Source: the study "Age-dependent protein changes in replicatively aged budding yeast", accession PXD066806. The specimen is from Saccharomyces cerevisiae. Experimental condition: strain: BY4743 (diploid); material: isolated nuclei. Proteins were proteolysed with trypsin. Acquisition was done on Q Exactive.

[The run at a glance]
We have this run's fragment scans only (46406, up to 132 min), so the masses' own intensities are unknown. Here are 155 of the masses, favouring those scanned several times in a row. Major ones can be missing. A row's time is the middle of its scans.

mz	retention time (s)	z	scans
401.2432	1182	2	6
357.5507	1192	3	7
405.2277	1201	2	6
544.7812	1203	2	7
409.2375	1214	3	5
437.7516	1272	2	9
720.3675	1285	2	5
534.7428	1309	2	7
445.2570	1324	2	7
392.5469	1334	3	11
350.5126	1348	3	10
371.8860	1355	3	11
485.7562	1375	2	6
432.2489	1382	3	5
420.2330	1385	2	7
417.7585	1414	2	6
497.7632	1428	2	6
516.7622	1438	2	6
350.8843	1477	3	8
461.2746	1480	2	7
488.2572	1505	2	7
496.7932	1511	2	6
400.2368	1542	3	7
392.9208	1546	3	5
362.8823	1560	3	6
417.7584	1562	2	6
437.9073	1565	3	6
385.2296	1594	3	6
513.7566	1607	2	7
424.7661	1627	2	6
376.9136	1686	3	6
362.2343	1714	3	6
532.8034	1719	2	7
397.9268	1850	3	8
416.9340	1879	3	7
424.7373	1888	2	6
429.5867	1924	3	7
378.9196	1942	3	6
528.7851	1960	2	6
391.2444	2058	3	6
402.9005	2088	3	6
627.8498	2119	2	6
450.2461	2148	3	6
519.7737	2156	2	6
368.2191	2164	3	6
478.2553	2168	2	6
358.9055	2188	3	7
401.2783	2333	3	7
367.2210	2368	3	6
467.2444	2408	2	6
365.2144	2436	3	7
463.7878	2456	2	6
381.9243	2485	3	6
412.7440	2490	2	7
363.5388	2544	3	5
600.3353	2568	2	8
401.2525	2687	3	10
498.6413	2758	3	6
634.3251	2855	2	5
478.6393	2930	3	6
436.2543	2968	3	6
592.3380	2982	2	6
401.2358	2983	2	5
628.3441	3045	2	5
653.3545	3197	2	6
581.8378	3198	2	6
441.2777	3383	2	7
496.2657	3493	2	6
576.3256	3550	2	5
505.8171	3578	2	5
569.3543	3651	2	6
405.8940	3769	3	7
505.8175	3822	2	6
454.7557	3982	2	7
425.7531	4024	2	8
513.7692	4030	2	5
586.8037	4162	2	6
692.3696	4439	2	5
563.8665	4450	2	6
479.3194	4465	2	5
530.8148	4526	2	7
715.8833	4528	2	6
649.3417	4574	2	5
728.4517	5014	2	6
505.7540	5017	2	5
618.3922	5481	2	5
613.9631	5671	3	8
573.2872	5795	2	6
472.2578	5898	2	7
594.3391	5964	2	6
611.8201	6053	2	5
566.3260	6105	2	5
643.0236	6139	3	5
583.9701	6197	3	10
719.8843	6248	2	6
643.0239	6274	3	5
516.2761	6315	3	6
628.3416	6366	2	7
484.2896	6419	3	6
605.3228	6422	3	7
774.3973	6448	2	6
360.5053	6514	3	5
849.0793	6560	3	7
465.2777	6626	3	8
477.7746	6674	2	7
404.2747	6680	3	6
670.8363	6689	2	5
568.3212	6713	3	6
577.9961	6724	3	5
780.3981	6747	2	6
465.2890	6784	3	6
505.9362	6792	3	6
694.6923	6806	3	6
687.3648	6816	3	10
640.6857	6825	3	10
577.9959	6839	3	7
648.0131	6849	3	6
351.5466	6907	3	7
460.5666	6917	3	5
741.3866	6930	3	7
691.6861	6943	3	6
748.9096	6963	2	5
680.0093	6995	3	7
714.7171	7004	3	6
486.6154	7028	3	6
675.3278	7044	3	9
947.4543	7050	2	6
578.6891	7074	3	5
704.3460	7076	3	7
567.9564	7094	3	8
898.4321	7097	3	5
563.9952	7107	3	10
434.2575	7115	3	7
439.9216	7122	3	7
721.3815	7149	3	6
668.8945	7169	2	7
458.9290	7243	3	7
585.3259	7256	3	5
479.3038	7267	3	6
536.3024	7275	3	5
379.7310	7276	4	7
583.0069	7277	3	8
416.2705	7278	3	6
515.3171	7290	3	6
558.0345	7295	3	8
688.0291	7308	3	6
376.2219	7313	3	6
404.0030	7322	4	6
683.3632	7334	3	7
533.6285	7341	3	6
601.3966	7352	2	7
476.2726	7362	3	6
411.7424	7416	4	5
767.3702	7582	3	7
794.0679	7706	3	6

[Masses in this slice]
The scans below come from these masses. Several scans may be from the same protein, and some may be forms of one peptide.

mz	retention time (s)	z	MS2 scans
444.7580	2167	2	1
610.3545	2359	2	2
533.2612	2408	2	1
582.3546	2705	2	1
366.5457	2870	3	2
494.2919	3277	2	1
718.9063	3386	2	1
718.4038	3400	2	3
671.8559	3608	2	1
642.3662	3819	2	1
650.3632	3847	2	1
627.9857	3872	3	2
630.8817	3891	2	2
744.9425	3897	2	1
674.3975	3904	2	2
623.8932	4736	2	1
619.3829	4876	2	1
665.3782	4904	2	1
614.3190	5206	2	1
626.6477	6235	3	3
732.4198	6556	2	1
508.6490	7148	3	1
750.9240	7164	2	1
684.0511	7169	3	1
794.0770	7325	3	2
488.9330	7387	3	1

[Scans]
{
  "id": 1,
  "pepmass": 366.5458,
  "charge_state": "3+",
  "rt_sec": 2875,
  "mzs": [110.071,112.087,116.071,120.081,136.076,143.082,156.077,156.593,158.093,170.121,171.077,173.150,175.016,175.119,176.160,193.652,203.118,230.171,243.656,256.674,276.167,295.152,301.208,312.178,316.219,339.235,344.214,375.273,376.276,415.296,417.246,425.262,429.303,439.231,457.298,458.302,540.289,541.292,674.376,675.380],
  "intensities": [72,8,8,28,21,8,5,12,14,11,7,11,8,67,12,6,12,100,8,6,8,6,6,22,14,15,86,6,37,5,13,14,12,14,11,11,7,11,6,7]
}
Peak annotations:
110.071 imm H
112.087 imm R-NH3
156.593 y2++
158.093 y1-NH3
175.119 y1
230.171 tag ion
295.152 y2-NH3
312.178 y2
316.219 a1
344.214 b1
425.262 y3
429.303 a2
457.298 b2
540.289 y4
Best match: [TMT6plex]-NITDLHR
Est. probability: 99%
Next best: nothing close
Source protein: Isoleucine--tRNA ligase, cytoplasmic (ILS1, P09436)

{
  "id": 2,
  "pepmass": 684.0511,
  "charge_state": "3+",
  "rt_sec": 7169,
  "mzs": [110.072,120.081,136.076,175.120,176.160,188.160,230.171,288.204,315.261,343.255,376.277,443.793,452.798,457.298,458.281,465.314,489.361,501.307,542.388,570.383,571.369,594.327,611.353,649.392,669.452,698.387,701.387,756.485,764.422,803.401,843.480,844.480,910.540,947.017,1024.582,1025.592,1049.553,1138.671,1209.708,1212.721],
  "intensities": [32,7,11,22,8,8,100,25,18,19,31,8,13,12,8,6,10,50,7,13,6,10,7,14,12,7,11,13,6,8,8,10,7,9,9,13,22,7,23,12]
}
Peak annotations:
230.171 tag ion
315.261 a1
343.255 b1
376.277 y1
443.793 b4++
489.361 y2
501.307 b5++
649.392 y3
701.387 b9++
764.422 y4
1049.553 y7
Best match: [TMT6plex]-LK[TMT6plex]GEN[Deamidated]GVEDC[Carbamidomethyl]LK[TMT6plex]
Est. probability: 99%
Next best: nothing close
Source protein: Isoleucine--tRNA ligase, cytoplasmic (ILS1, P09436)

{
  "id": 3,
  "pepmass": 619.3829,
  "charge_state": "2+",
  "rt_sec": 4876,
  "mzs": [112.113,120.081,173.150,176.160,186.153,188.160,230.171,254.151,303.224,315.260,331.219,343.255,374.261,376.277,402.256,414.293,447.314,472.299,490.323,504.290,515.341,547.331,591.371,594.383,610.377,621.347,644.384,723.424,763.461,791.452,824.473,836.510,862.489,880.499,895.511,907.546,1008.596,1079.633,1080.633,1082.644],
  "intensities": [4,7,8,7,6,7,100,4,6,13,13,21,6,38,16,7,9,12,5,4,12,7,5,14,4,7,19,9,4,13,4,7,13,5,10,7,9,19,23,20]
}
Peak annotations:
120.081 imm F
230.171 tag ion
303.224 a1
331.219 b1
374.261 a2
376.277 y1
402.256 b2
447.314 y2
515.341 b3
594.383 y3
610.377 parent-H2O++
644.384 b4
723.424 y4
763.461 a5
791.452 b5
836.510 y5
862.489 b6
907.546 y6
Best match: [TMT6plex]-TALEFAK[TMT6plex]
Est. probability: 99%
Next best: nothing close
Source protein: Inosine-5'-monophosphate dehydrogenase 3 (IMD3, P50095)

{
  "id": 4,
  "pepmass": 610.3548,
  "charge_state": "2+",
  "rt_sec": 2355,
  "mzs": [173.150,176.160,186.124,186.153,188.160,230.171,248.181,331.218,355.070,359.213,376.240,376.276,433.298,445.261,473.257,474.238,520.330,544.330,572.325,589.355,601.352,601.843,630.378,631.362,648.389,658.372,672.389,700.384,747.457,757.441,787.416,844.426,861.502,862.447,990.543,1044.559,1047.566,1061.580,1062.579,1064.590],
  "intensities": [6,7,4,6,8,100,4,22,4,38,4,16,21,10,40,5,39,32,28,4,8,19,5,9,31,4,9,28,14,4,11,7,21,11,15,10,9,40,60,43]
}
Peak annotations:
230.171 tag ion
331.218 a1
359.213 b1
376.276 y1
433.298 y2
445.261 a2
473.257 b2
520.330 y3
544.330 a3
572.325 b3
601.352 parent-H2O++
601.843 parent-NH3++
630.378 y4-H2O
631.362 y4-NH3
648.389 y4
672.389 a4
700.384 b4
747.457 y5
787.416 b5
861.502 y6
Best match: [TMT6plex]-ENVQSGK[TMT6plex]
Est. probability: 99%
Next best: nothing close
Source protein: Inosine-5'-monophosphate dehydrogenase 3 (IMD3, P50095) (or a close relative)

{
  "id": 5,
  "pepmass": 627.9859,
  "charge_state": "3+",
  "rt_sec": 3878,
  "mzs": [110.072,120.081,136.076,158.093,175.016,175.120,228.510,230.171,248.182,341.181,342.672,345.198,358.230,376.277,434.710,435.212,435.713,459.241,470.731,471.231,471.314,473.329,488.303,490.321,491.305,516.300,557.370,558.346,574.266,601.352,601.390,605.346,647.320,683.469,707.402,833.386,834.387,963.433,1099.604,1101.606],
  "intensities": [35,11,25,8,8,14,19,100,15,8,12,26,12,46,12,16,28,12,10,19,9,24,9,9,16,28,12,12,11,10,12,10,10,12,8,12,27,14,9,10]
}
Peak annotations:
230.171 tag ion
345.198 b1
376.277 y1
459.241 b2
491.305 y2
605.346 y3
647.320 b4
833.386 b6
Best match: [TMT6plex]-DNSTADELTTNDK[TMT6plex]
Est. probability: 99%
Next best: nothing close
Source protein: Ribosomal RNA-processing protein 1 (RRP1, P35178)

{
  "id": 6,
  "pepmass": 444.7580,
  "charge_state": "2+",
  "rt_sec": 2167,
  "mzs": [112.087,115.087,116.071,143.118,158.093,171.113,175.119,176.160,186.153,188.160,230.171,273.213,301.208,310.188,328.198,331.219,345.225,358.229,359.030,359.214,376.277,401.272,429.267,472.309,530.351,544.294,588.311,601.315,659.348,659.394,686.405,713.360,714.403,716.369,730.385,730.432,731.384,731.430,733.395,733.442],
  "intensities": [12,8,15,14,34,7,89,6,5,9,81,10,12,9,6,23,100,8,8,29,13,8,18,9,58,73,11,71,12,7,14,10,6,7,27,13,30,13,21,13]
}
Peak annotations:
112.087 imm R-NH3
143.118 internal-GL-CO
158.093 y1-NH3
171.113 internal-GL
175.119 y1
230.171 tag ion
273.213 a1
301.208 b1
328.198 y3-NH3
345.225 y3
358.229 b2
401.272 a3
429.267 b3
544.294 b4
588.311 y6
601.315 b5
686.405 a6
714.403 b6
Best match: [TMT6plex]-AGADGLR
Est. probability: 98%
Next best: nothing close
Source protein: Inosine-5'-monophosphate dehydrogenase 3 (IMD3, P50095) (or a close relative)

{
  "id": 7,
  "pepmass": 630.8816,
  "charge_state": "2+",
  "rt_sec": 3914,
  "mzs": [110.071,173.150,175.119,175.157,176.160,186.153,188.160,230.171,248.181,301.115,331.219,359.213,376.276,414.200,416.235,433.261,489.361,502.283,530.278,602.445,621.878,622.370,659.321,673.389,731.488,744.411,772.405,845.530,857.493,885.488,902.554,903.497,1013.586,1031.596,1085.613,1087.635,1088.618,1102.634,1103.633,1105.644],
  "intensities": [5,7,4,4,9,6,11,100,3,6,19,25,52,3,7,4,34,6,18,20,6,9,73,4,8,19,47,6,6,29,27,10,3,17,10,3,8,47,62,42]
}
Peak annotations:
230.171 tag ion
301.115 internal-GNE
331.219 a1
359.213 b1
376.276 y1
414.200 internal-GNEI
416.235 b2
489.361 y2
502.283 a3
530.278 b3
602.445 y3
621.878 parent-H2O++
622.370 parent-NH3++
659.321 b4
731.488 y4
744.411 a5
772.405 b5
845.530 y5
857.493 a6
885.488 b6
902.554 y6
Best match: [TMT6plex]-EGNEILK[TMT6plex]
Est. probability: 99%
Next best: nothing close
Source protein: Inosine-5'-monophosphate dehydrogenase 3 (IMD3, P50095) (or a close relative)

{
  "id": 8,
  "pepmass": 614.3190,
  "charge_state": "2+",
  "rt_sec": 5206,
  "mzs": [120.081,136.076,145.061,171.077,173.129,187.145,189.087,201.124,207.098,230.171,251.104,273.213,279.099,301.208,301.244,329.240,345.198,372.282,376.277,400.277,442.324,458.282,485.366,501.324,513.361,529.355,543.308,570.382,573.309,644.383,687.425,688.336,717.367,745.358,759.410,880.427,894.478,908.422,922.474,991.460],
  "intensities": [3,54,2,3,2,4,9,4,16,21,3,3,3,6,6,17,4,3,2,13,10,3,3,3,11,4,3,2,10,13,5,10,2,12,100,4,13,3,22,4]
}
Peak annotations:
136.076 imm Y
173.129 internal-IS-CO
189.087 y2-H2O
201.124 internal-IS
207.098 y2
230.171 tag ion
251.104 internal-DY-CO
279.099 internal-DY
301.244 a1
329.240 b1
442.324 b2
529.355 b3
644.383 b4
759.410 b5
894.478 a6
922.474 b6
Best match: [TMT6plex]-VISDDYVTS
Est. probability: 99%
Next best: nothing close
Source protein: Isoleucine--tRNA ligase, cytoplasmic (ILS1, P09436)

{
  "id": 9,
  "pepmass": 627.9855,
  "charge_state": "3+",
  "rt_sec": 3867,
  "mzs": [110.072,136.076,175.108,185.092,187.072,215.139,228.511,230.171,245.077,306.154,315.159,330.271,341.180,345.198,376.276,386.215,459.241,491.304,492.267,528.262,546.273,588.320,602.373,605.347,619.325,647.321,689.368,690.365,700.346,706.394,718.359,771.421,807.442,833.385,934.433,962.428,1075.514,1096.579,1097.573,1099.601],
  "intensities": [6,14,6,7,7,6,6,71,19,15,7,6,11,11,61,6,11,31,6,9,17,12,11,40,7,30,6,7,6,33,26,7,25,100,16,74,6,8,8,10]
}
The same precursor as scan 5 and at about the same time. Recurring here: scan 5's b1, b2, b4, b6, y1, y2 and y3.
Peak annotations:
187.072 internal-AD
215.139 internal-LT
230.171 tag ion
245.077 internal-DE
345.198 b1
376.276 y1
459.241 b2
491.304 y2
528.262 b3-H2O
546.273 b3
588.320 y3-NH3
605.347 y3
619.325 a4
647.321 b4
689.368 y4-NH3
690.365 a5
700.346 b5-H2O
706.394 y4
718.359 b5
807.442 y5
833.385 b6
934.433 a7
962.428 b7
1075.514 b8
Best match: [TMT6plex]-DNSTADELTTNDK[TMT6plex]
Est. probability: 99%
Next best: nothing close
Source protein: Ribosomal RNA-processing protein 1 (RRP1, P35178)

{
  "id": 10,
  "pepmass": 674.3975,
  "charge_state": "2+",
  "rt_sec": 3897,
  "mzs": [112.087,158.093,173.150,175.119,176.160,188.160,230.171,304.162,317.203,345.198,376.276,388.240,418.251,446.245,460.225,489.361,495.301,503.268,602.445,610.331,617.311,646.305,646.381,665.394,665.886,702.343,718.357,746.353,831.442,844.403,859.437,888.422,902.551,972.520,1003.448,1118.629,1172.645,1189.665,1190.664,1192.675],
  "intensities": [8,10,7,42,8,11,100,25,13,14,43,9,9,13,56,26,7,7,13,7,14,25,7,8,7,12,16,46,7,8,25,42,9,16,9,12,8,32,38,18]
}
Against scan 7, the neutral mass is about 87.03 Da heavier. The peaks in common include scan 7's y1, y2, y3 and y6. Shifted by that mass: that scan's b1 to 446.245 (b2 here), b2 to 503.268 (b3 here), b3 to 617.311 (b4 here), b4 to 746.353 (b5 here), b5 to 859.437 (b6 here).
Peak annotations:
230.171 tag ion
317.203 b1
376.276 y1
418.251 a2
446.245 b2
489.361 y2
503.268 b3
602.445 y3
617.311 b4
665.394 parent-H2O++
665.886 parent-NH3++
718.357 a5
746.353 b5
831.442 a6
859.437 b6
902.551 y6
972.520 b7
Best match: [TMT6plex]-SEGNEILK[TMT6plex]
Est. probability: 99%
Next best: nothing close
Source protein: Inosine-5'-monophosphate dehydrogenase 3 (IMD3, P50095) (or a close relative)

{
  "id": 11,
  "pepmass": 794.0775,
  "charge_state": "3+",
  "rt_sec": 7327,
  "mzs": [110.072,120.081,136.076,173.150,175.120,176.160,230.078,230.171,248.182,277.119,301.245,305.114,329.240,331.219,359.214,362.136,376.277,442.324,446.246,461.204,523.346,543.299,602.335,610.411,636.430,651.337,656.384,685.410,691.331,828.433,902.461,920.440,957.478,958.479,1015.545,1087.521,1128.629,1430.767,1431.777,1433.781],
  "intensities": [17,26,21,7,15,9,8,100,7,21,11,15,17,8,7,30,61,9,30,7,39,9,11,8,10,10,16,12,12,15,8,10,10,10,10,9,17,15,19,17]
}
Peak annotations:
120.081 imm F
230.171 tag ion
331.219 b1
376.277 y1
446.246 b2
523.346 y2
543.299 b3
636.430 y3
656.384 b4
828.433 b6
957.478 b7
958.479 b7 13C
Best match: [TMT6plex]-TDPIGDEEQSINDTIFK[TMT6plex]
Est. probability: 99%
Next best: nothing close
Source protein: Isoleucine--tRNA ligase, cytoplasmic (ILS1, P09436)

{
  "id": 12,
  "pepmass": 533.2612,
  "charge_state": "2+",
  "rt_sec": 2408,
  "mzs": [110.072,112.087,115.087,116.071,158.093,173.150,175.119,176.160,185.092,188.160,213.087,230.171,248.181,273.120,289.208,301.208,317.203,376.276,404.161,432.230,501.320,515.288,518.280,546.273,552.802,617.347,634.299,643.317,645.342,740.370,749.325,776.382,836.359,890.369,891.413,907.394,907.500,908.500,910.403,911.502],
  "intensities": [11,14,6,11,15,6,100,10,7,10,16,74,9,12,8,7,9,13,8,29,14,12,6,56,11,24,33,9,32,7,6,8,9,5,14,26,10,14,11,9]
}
Peak annotations:
112.087 imm R-NH3
158.093 y1-NH3
175.119 y1
230.171 tag ion
273.120 y2-NH3
289.208 a1
317.203 b1
404.161 y3-NH3
432.230 b2
518.280 a3
546.273 b3
617.347 a4
634.299 y5
645.342 b4
749.325 y6
776.382 b5
891.413 b6
Best match: [TMT6plex]-SDNVMDR
Est. probability: 99%
Next best: nothing close
Source protein: Isoleucine--tRNA ligase, cytoplasmic (ILS1, P09436)

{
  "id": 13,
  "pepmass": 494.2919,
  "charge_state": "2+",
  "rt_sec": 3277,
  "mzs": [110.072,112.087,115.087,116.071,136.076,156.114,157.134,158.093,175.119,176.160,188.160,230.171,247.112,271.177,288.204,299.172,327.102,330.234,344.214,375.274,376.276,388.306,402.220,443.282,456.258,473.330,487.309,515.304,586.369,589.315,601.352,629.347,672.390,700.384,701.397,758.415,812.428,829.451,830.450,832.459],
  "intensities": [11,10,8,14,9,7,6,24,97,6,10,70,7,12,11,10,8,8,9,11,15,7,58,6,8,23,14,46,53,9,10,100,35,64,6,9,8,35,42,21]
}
Peak annotations:
112.087 imm R-NH3
158.093 y1-NH3
175.119 y1
230.171 tag ion
271.177 y2-NH3
288.204 y2
299.172 internal-LNA
402.220 b2
456.258 y4-NH3
487.309 a3
515.304 b3
586.369 y5
601.352 a4
629.347 b4
672.390 a5
700.384 b5
701.397 y6
Best match: [TMT6plex]-GDLNAIR
Est. probability: 99%
Next best: nothing close
Source protein: Isoleucine--tRNA ligase, cytoplasmic (ILS1, P09436)

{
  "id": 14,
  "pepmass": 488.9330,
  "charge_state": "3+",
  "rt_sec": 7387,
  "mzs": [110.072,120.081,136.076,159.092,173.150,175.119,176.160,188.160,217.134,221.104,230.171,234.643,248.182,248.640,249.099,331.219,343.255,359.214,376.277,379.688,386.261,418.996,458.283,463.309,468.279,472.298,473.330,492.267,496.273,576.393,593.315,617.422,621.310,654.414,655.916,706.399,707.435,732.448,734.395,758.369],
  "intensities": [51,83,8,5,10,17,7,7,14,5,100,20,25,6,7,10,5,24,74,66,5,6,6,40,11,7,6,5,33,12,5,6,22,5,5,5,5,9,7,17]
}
Peak annotations:
110.072 imm H
120.081 imm F
230.171 tag ion
248.640 b2++
331.219 a1
359.214 b1
376.277 y1
379.688 b4++
463.309 y2
468.279 a2
496.273 b2
576.393 y3
707.435 y4
758.369 b4
Best match: [TMT6plex]-EHFDMLSK[TMT6plex]
Est. probability: 99%
Next best: nothing close
Source protein: Isoleucine--tRNA ligase, cytoplasmic (ILS1, P09436)

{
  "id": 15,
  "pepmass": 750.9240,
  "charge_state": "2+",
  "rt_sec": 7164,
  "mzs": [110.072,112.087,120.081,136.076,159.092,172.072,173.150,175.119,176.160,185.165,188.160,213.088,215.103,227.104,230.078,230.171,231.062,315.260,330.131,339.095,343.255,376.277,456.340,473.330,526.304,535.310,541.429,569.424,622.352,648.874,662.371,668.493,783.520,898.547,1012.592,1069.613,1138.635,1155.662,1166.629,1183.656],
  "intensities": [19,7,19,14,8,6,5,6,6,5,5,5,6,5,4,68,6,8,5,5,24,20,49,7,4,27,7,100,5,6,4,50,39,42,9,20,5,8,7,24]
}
Peak annotations:
172.072 internal-NG
215.103 internal-VD
230.078 internal-DN
230.171 tag ion
231.062 internal-DD
315.260 a1
330.131 internal-VDD
343.255 b1
456.340 b2
541.429 a3
569.424 b3
668.493 b4
783.520 b5
898.547 b6
1012.592 b7
1069.613 b8
1155.662 a9
1166.629 b9-NH3
1183.656 b9
Best match: [TMT6plex]-LLIVDDNGNLVS
Est. probability: 99%
Next best: nothing close
Source protein: Inosine-5'-monophosphate dehydrogenase 3 (IMD3, P50095) (or a close relative)

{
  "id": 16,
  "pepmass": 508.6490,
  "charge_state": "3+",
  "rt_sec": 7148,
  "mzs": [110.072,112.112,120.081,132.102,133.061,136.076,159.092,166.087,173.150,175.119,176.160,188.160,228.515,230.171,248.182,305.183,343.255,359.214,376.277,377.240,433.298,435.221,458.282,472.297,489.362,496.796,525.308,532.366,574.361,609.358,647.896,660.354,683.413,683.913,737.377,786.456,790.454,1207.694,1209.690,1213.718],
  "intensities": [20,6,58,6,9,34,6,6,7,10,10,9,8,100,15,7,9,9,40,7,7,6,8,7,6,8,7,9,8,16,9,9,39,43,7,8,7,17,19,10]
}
Peak annotations:
120.081 imm F
230.171 tag ion
376.277 y1
377.240 b1
496.796 b4++
525.308 b5++
532.366 y3
574.361 y6++
790.454 y5
Best match: [TMT6plex]-FK[TMT6plex]EEGVK[TMT6plex]
Est. probability: 98%
Next best: nothing close
Source protein: Isoleucine--tRNA ligase, cytoplasmic (ILS1, P09436)

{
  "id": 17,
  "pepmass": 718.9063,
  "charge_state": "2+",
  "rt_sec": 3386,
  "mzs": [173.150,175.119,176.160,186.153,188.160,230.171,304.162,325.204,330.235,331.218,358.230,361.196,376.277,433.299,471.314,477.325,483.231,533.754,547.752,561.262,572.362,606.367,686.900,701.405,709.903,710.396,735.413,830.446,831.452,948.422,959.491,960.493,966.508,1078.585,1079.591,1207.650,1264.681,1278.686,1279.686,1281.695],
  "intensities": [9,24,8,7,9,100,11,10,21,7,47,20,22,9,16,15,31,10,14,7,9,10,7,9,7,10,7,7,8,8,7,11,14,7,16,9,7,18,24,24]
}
Peak annotations:
230.171 tag ion
330.235 a1
358.230 b1
376.277 y1
471.314 b2
477.325 y2
572.362 b3
606.367 y3
701.405 b4
735.413 y4
830.446 b5
831.452 b5 13C
959.491 b6
960.493 b6 13C
1078.585 y7
1079.591 y7 13C
Best match: [TMT6plex]-QLTEEETK[TMT6plex] via the M+1 peak
Est. probability: 99%
Next best: nothing close
Source protein: 60S ribosome subunit biogenesis protein NIP7 (NIP7, Q08962)

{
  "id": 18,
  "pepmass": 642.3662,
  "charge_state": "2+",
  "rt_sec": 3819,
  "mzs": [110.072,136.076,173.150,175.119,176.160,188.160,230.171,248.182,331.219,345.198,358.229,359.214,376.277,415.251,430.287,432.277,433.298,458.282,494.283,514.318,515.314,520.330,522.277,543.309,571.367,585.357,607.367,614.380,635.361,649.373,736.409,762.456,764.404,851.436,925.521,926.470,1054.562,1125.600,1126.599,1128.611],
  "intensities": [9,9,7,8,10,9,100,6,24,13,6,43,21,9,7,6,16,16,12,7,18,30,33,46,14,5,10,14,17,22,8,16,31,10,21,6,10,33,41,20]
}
Peak annotations:
136.076 imm Y
230.171 tag ion
331.219 a1
359.214 b1
376.277 y1
433.298 y2
494.283 a2
520.330 y3
522.277 b2
607.367 a3
635.361 b3
649.373 y4
736.409 a4
762.456 y5
764.404 b4
851.436 b5
925.521 y6
Best match: [TMT6plex]-EYLESGK[TMT6plex]
Est. probability: 90%
Next best: [TMT6plex]-EYIESGK[TMT6plex] (5%)
The sequence fits with Ile and with Leu.
Source protein: Isoleucine--tRNA ligase, cytoplasmic (ILS1, P09436) (or a close relative)

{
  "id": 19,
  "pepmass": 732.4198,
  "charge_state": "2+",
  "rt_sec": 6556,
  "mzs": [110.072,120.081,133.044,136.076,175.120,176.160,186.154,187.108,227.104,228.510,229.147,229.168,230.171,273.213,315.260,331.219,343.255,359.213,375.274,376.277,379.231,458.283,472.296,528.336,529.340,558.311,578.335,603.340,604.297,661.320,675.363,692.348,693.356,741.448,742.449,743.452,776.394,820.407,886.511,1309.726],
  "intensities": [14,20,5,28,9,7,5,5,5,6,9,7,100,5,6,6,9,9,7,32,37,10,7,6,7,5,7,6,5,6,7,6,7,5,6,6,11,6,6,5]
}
Peak annotations:
230.171 tag ion
315.260 a1
343.255 b1
376.277 y1
458.283 b2
578.335 y3
886.511 b6
Best match: [TMT6plex]-IDTVLDSDK[TMT6plex]
Est. probability: 99%
Next best: nothing close
Source protein: Bile pigment transporter 1 (BPT1, P14772)

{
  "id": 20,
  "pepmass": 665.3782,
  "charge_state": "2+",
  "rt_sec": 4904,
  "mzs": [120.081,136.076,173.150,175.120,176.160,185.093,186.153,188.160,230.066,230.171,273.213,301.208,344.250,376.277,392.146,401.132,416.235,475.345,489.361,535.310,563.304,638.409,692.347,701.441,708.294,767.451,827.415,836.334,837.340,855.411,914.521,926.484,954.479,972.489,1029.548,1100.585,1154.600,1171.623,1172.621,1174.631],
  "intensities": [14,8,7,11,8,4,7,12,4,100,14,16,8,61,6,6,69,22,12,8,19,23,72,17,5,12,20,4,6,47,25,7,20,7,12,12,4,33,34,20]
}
Peak annotations:
120.081 imm F
136.076 imm Y
230.171 tag ion
273.213 a1
301.208 b1
376.277 y1
392.146 internal-DFE
416.235 b2
475.345 y2
535.310 a3
563.304 b3
638.409 y3
692.347 b4
767.451 y4
827.415 a5
855.411 b5
914.521 y5
926.484 a6
954.479 b6
1029.548 y6
Best match: [TMT6plex]-ADFEYVK[TMT6plex]
Est. probability: 99%
Next best: nothing close
Source protein: Isoleucine--tRNA ligase, cytoplasmic (ILS1, P09436)

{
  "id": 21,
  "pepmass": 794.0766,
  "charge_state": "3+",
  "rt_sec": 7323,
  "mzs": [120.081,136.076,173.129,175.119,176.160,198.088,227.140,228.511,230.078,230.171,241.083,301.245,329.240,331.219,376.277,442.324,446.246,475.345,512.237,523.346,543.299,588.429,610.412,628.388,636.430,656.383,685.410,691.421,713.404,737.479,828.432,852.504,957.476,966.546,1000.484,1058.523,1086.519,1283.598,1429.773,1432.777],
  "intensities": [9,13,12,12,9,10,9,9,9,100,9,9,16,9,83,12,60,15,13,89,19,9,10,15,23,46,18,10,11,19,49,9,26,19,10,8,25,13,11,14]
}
Same precursor as scan 11 and at about the same time. The peaks in common include scan 11's b2, b3, b4, b6, b7, y1, y2 and y3.
Peak annotations:
120.081 imm F
230.078 internal-ND
230.171 tag ion
331.219 b1
376.277 y1
446.246 b2
512.237 internal-PIGDE
523.346 y2
543.299 b3
628.388 a4
636.430 y3
656.383 b4
685.410 a5
713.404 b5
737.479 y4
828.432 b6
852.504 y5
957.476 b7
966.546 y6
1058.523 a8
1086.519 b8
1283.598 b10-H2O
Best match: [TMT6plex]-TDPIGDEEQSINDTIFK[TMT6plex]
Est. probability: 99%
Next best: nothing close
Source protein: Isoleucine--tRNA ligase, cytoplasmic (ILS1, P09436)

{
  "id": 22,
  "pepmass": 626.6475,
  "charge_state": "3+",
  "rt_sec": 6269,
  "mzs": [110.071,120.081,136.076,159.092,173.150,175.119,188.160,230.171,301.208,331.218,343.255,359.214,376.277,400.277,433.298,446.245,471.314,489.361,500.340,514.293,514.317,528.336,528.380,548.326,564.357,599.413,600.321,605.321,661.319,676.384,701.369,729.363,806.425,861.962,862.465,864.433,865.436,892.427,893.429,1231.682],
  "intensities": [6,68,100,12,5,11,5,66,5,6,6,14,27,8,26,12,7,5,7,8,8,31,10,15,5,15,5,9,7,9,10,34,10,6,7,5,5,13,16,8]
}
Peak annotations:
120.081 imm F
136.076 imm Y
230.171 tag ion
331.218 a1
359.214 b1
376.277 y1
433.298 y2
446.245 b2
548.326 y3
600.321 b4
676.384 y4
701.369 a5
729.363 b5
864.433 a6
865.436 a6 13C
892.427 b6
Best match: [TMT6plex]-ESPGEYFYQDGK[TMT6plex]
Est. probability: 99%
Next best: nothing close
Source protein: Inosine-5'-monophosphate dehydrogenase 3 (IMD3, P50095) (or a close relative)

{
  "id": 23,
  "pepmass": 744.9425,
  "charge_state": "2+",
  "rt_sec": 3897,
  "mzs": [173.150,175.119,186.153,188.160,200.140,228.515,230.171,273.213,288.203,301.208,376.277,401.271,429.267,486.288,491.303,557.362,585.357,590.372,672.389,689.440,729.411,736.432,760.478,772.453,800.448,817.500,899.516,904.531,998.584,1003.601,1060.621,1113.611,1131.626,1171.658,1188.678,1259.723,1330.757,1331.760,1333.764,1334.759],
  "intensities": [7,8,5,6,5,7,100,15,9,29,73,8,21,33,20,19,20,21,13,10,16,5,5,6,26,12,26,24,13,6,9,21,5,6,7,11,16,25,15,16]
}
Peak annotations:
230.171 tag ion
273.213 a1
301.208 b1
376.277 y1
401.271 a2
429.267 b2
486.288 b3
491.303 y2
557.362 a4
585.357 b4
590.372 y3
672.389 b5
689.440 y4
729.411 b6
736.432 parent-NH3++
760.478 y5
772.453 a7
800.448 b7
817.500 y6
899.516 b8
904.531 y7
998.584 b9
1003.601 y8
1060.621 y9
1113.611 b10
1171.658 y10-NH3
1188.678 y10
Best match: [TMT6plex]-AQGVSGAVVDK[TMT6plex]
Est. probability: 99%
Next best: nothing close
Source protein: Inosine-5'-monophosphate dehydrogenase 3 (IMD3, P50095) (or a close relative)

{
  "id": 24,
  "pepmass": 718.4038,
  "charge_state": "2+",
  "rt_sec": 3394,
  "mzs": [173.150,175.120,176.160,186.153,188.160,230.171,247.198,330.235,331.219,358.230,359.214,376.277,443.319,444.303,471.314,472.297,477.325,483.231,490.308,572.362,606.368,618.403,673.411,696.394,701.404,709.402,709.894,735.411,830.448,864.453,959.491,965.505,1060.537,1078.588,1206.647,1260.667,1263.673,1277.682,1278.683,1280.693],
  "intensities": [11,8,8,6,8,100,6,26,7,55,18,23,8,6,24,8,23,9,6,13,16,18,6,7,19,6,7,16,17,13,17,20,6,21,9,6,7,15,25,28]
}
Peak annotations:
230.171 tag ion
330.235 a1
358.230 b1
376.277 y1
443.319 a2
471.314 b2
477.325 y2
572.362 b3
606.368 y3
673.411 a4
701.404 b4
709.402 parent-H2O++
709.894 parent-NH3++
735.411 y4
830.448 b5
864.453 y5
959.491 b6
965.505 y6
1060.537 b7
1078.588 y7
Best match: [TMT6plex]-QLTEEETK[TMT6plex]
Est. probability: 99%
Next best: nothing close
Source protein: 60S ribosome subunit biogenesis protein NIP7 (NIP7, Q08962)

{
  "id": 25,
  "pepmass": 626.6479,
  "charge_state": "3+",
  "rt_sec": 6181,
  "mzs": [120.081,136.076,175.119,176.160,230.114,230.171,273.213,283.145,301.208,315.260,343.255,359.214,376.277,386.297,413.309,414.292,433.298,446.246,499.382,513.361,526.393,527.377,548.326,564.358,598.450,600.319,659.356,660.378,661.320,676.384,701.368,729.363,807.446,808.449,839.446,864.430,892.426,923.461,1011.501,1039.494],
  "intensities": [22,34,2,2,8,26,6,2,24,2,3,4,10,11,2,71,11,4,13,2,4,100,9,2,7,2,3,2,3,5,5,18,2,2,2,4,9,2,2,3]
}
Same precursor as scan 22. Shared peaks include that scan's b2, b4, b5, b6, y1, y2, y3 and y4.
Peak annotations:
120.081 imm F
136.076 imm Y
230.171 tag ion
359.214 b1
376.277 y1
433.298 y2
446.246 b2
548.326 y3
600.319 b4
659.356 y4-NH3
676.384 y4
701.368 a5
729.363 b5
839.446 y5
864.430 a6
892.426 b6
1011.501 a7
1039.494 b7
Best match: [TMT6plex]-ESPGEYFYQDGK[TMT6plex]
Est. probability: 99%
Next best: nothing close
Source protein: Inosine-5'-monophosphate dehydrogenase 3 (IMD3, P50095) (or a close relative)

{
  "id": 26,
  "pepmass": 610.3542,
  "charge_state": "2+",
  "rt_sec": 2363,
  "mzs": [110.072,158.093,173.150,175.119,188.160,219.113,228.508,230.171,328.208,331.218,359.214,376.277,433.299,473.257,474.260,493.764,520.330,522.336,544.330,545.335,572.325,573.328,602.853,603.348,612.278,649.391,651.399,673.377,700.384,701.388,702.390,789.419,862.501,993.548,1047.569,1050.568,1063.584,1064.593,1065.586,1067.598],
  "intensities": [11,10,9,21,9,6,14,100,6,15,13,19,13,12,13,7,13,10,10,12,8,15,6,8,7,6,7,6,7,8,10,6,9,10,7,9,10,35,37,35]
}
Same precursor as scan 4 and at about the same time. The peaks in common include that scan's b1, b2, b3, b4, y1, y2 and y3.
Peak annotations:
230.171 tag ion
331.218 a1
359.214 b1
376.277 y1
433.299 y2
473.257 b2
520.330 y3
544.330 a3
572.325 b3
700.384 b4
Best match: [TMT6plex]-ENVQSGK[TMT6plex]
Est. probability: 98%
Next best: nothing close
Source protein: Inosine-5'-monophosphate dehydrogenase 3 (IMD3, P50095) (or a close relative)

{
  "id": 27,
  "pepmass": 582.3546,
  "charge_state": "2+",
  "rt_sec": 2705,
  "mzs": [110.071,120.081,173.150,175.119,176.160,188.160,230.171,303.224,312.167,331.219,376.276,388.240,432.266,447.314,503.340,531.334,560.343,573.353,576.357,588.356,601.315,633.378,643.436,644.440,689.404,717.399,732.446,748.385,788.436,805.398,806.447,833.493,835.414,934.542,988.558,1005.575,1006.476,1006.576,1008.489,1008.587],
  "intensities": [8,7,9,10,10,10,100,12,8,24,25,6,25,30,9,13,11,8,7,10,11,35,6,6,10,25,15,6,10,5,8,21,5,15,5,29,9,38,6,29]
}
Peak annotations:
230.171 tag ion
303.224 a1
331.219 b1
376.276 y1
432.266 b2
447.314 y2
503.340 a3
531.334 b3
573.353 parent-H2O++
576.357 y3
588.356 b4
633.378 y4
689.404 a5
717.399 b5
732.446 y5
788.436 b6
833.493 y6
Best match: [TMT6plex]-TTVGEAK[TMT6plex]
Est. probability: 99%
Next best: nothing close
Source protein: Inosine-5'-monophosphate dehydrogenase 3 (IMD3, P50095) (or a close relative)

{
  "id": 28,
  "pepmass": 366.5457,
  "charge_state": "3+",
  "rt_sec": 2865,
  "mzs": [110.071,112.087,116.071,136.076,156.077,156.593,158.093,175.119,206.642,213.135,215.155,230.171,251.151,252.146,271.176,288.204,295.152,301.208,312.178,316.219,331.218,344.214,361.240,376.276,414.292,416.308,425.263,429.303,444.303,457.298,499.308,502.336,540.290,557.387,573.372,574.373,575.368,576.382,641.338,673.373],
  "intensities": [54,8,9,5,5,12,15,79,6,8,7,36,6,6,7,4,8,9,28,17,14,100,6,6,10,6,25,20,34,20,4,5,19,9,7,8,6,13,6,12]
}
The same precursor as scan 1 and at about the same time. Recurring here: scan 1's b1, b2, y1, y2, y2++, y3 and y4.
Peak annotations:
110.071 imm H
112.087 imm R-NH3
156.593 y2++
158.093 y1-NH3
175.119 y1
213.135 y3++
230.171 tag ion
251.151 internal-LH
252.146 y6+++
295.152 y2-NH3
312.178 y2
316.219 a1
344.214 b1
425.263 y3
429.303 a2
457.298 b2
540.290 y4
641.338 y5
673.373 b4
Best match: [TMT6plex]-NITDLHR
Est. probability: 99%
Next best: nothing close
Source protein: Isoleucine--tRNA ligase, cytoplasmic (ILS1, P09436)

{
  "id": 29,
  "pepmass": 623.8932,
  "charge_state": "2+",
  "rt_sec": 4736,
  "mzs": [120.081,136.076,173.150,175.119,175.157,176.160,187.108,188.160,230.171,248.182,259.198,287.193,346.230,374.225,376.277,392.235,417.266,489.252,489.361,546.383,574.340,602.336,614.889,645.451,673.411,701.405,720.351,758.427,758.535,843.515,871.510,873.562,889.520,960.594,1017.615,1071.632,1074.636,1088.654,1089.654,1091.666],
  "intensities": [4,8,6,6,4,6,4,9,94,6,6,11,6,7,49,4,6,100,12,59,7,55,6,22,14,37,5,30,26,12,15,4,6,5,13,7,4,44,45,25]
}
Peak annotations:
230.171 tag ion
259.198 a1
287.193 b1
346.230 a2
374.225 b2
376.277 y1
489.252 b3
489.361 y2
546.383 y3
574.340 a4
602.336 b4
614.889 parent-H2O++
645.451 y4
673.411 a5
701.405 b5
758.427 b6
758.535 y5
843.515 a7
871.510 b7
873.562 y6
960.594 y7
Best match: [TMT6plex]-GSDLVGLK[TMT6plex]
Est. probability: 99%
Next best: nothing close
Source protein: Isoleucine--tRNA ligase, cytoplasmic (ILS1, P09436)

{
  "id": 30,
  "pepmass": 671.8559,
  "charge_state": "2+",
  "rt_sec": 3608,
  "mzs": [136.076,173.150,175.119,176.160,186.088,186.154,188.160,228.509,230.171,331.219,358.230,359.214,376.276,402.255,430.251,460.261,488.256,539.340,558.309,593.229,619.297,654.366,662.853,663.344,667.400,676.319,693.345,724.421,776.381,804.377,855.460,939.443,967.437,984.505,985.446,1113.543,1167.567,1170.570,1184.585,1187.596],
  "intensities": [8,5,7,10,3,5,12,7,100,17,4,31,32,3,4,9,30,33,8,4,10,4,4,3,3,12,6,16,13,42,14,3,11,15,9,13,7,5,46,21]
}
Peak annotations:
136.076 imm Y
186.088 internal-GQ
230.171 tag ion
331.219 a1
359.214 b1
376.276 y1
460.261 a2
488.256 b2
539.340 y2
619.297 b3
662.853 parent-H2O++
663.344 parent-NH3++
667.400 y3
676.319 b4
724.421 y4
776.381 a5
804.377 b5
855.460 y5
939.443 a6
967.437 b6
984.505 y6
Best match: [TMT6plex]-EEMGQYK[TMT6plex]
Est. probability: 99%
Next best: nothing close
Source protein: Isoleucine--tRNA ligase, cytoplasmic (ILS1, P09436)

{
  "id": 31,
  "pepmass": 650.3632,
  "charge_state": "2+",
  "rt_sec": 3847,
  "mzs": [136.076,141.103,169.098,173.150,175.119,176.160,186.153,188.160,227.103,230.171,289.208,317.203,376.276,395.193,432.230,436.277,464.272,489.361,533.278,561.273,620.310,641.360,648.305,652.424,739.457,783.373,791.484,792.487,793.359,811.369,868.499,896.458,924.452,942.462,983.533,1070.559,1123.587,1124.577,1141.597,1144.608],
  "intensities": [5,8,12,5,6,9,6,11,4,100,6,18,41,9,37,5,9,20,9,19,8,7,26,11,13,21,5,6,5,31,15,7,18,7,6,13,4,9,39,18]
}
Peak annotations:
136.076 imm Y
230.171 tag ion
289.208 a1
317.203 b1
376.276 y1
432.230 b2
489.361 y2
533.278 a3
561.273 b3
620.310 a4
641.360 parent-H2O++
648.305 b4
652.424 y3
739.457 y4
783.373 a5
793.359 b5-H2O
811.369 b5
868.499 y5
896.458 a6
924.452 b6
983.533 y6
Best match: [TMT6plex]-SDESYLK[TMT6plex]
Est. probability: 99%
Next best: nothing close
Source protein: Isoleucine--tRNA ligase, cytoplasmic (ILS1, P09436)

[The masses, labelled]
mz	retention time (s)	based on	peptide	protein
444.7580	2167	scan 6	[TMT6plex]-AGADGLR	IMD3 (or a close relative)
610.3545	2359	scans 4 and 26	[TMT6plex]-ENVQSGK[TMT6plex]	IMD3 (or a close relative)
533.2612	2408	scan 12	[TMT6plex]-SDNVMDR	ILS1
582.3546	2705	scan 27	[TMT6plex]-TTVGEAK[TMT6plex]	IMD3 (or a close relative)
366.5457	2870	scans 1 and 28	[TMT6plex]-NITDLHR	ILS1
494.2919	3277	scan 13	[TMT6plex]-GDLNAIR	ILS1
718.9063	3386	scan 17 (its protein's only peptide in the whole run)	[TMT6plex]-QLTEEETK[TMT6plex] via the M+1 peak	NIP7 (rests on one peptide)
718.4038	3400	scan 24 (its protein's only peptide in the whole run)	[TMT6plex]-QLTEEETK[TMT6plex]	NIP7 (rests on one peptide)
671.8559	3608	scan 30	[TMT6plex]-EEMGQYK[TMT6plex]	ILS1
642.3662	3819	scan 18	[TMT6plex]-EYLESGK[TMT6plex]	ILS1 (or a close relative)
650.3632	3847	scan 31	[TMT6plex]-SDESYLK[TMT6plex]	ILS1
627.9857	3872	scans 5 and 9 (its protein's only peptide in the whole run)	[TMT6plex]-DNSTADELTTNDK[TMT6plex]	RRP1 (rests on one peptide)
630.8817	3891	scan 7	[TMT6plex]-EGNEILK[TMT6plex]	IMD3 (or a close relative)
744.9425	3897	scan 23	[TMT6plex]-AQGVSGAVVDK[TMT6plex]	IMD3 (or a close relative)
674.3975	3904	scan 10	[TMT6plex]-SEGNEILK[TMT6plex]	IMD3 (or a close relative)
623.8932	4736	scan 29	[TMT6plex]-GSDLVGLK[TMT6plex]	ILS1
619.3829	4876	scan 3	[TMT6plex]-TALEFAK[TMT6plex]	IMD3
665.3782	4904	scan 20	[TMT6plex]-ADFEYVK[TMT6plex]	ILS1
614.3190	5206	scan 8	[TMT6plex]-VISDDYVTS	ILS1
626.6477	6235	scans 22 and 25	[TMT6plex]-ESPGEYFYQDGK[TMT6plex]	IMD3 (or a close relative)
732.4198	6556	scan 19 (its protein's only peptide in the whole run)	[TMT6plex]-IDTVLDSDK[TMT6plex]	BPT1 (rests on one peptide)
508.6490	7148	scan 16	[TMT6plex]-FK[TMT6plex]EEGVK[TMT6plex]	ILS1
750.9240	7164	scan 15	[TMT6plex]-LLIVDDNGNLVS	IMD3 (or a close relative)
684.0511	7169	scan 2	[TMT6plex]-LK[TMT6plex]GEN[Deamidated]GVEDC[Carbamidomethyl]LK[TMT6plex]	ILS1
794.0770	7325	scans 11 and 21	[TMT6plex]-TDPIGDEEQSINDTIFK[TMT6plex]	ILS1
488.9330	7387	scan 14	[TMT6plex]-EHFDMLSK[TMT6plex]	ILS1

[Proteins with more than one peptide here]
- Scans 1, 2, 8, 11, 12, 13, 14, 16, 18, 20, 21, 28, 29, 30 and 31: 13 peptides of Isoleucine--tRNA ligase, cytoplasmic (ILS1, P09436). These scans cover residues 239-245, 282-289, 308-316, 496-502, 642-648, 688-694, 709-715, 742-753, 857-863, 928-934, 945-951, 1029-1036 and 1050-1066 of its 1072 residues. 1 of the peptides could also come from a close relative.
- Scans 3, 4, 6, 7, 10, 15, 22, 23, 25, 26 and 27: 9 peptides of Inosine-5'-monophosphate dehydrogenase 3 (IMD3, P50095). These scans cover residues 9-15, 132-138, 198-205, 212-223, 320-326, 399-410, 448-458 and 489-495 of its 523 residues. 8 of the peptides could also come from a close relative.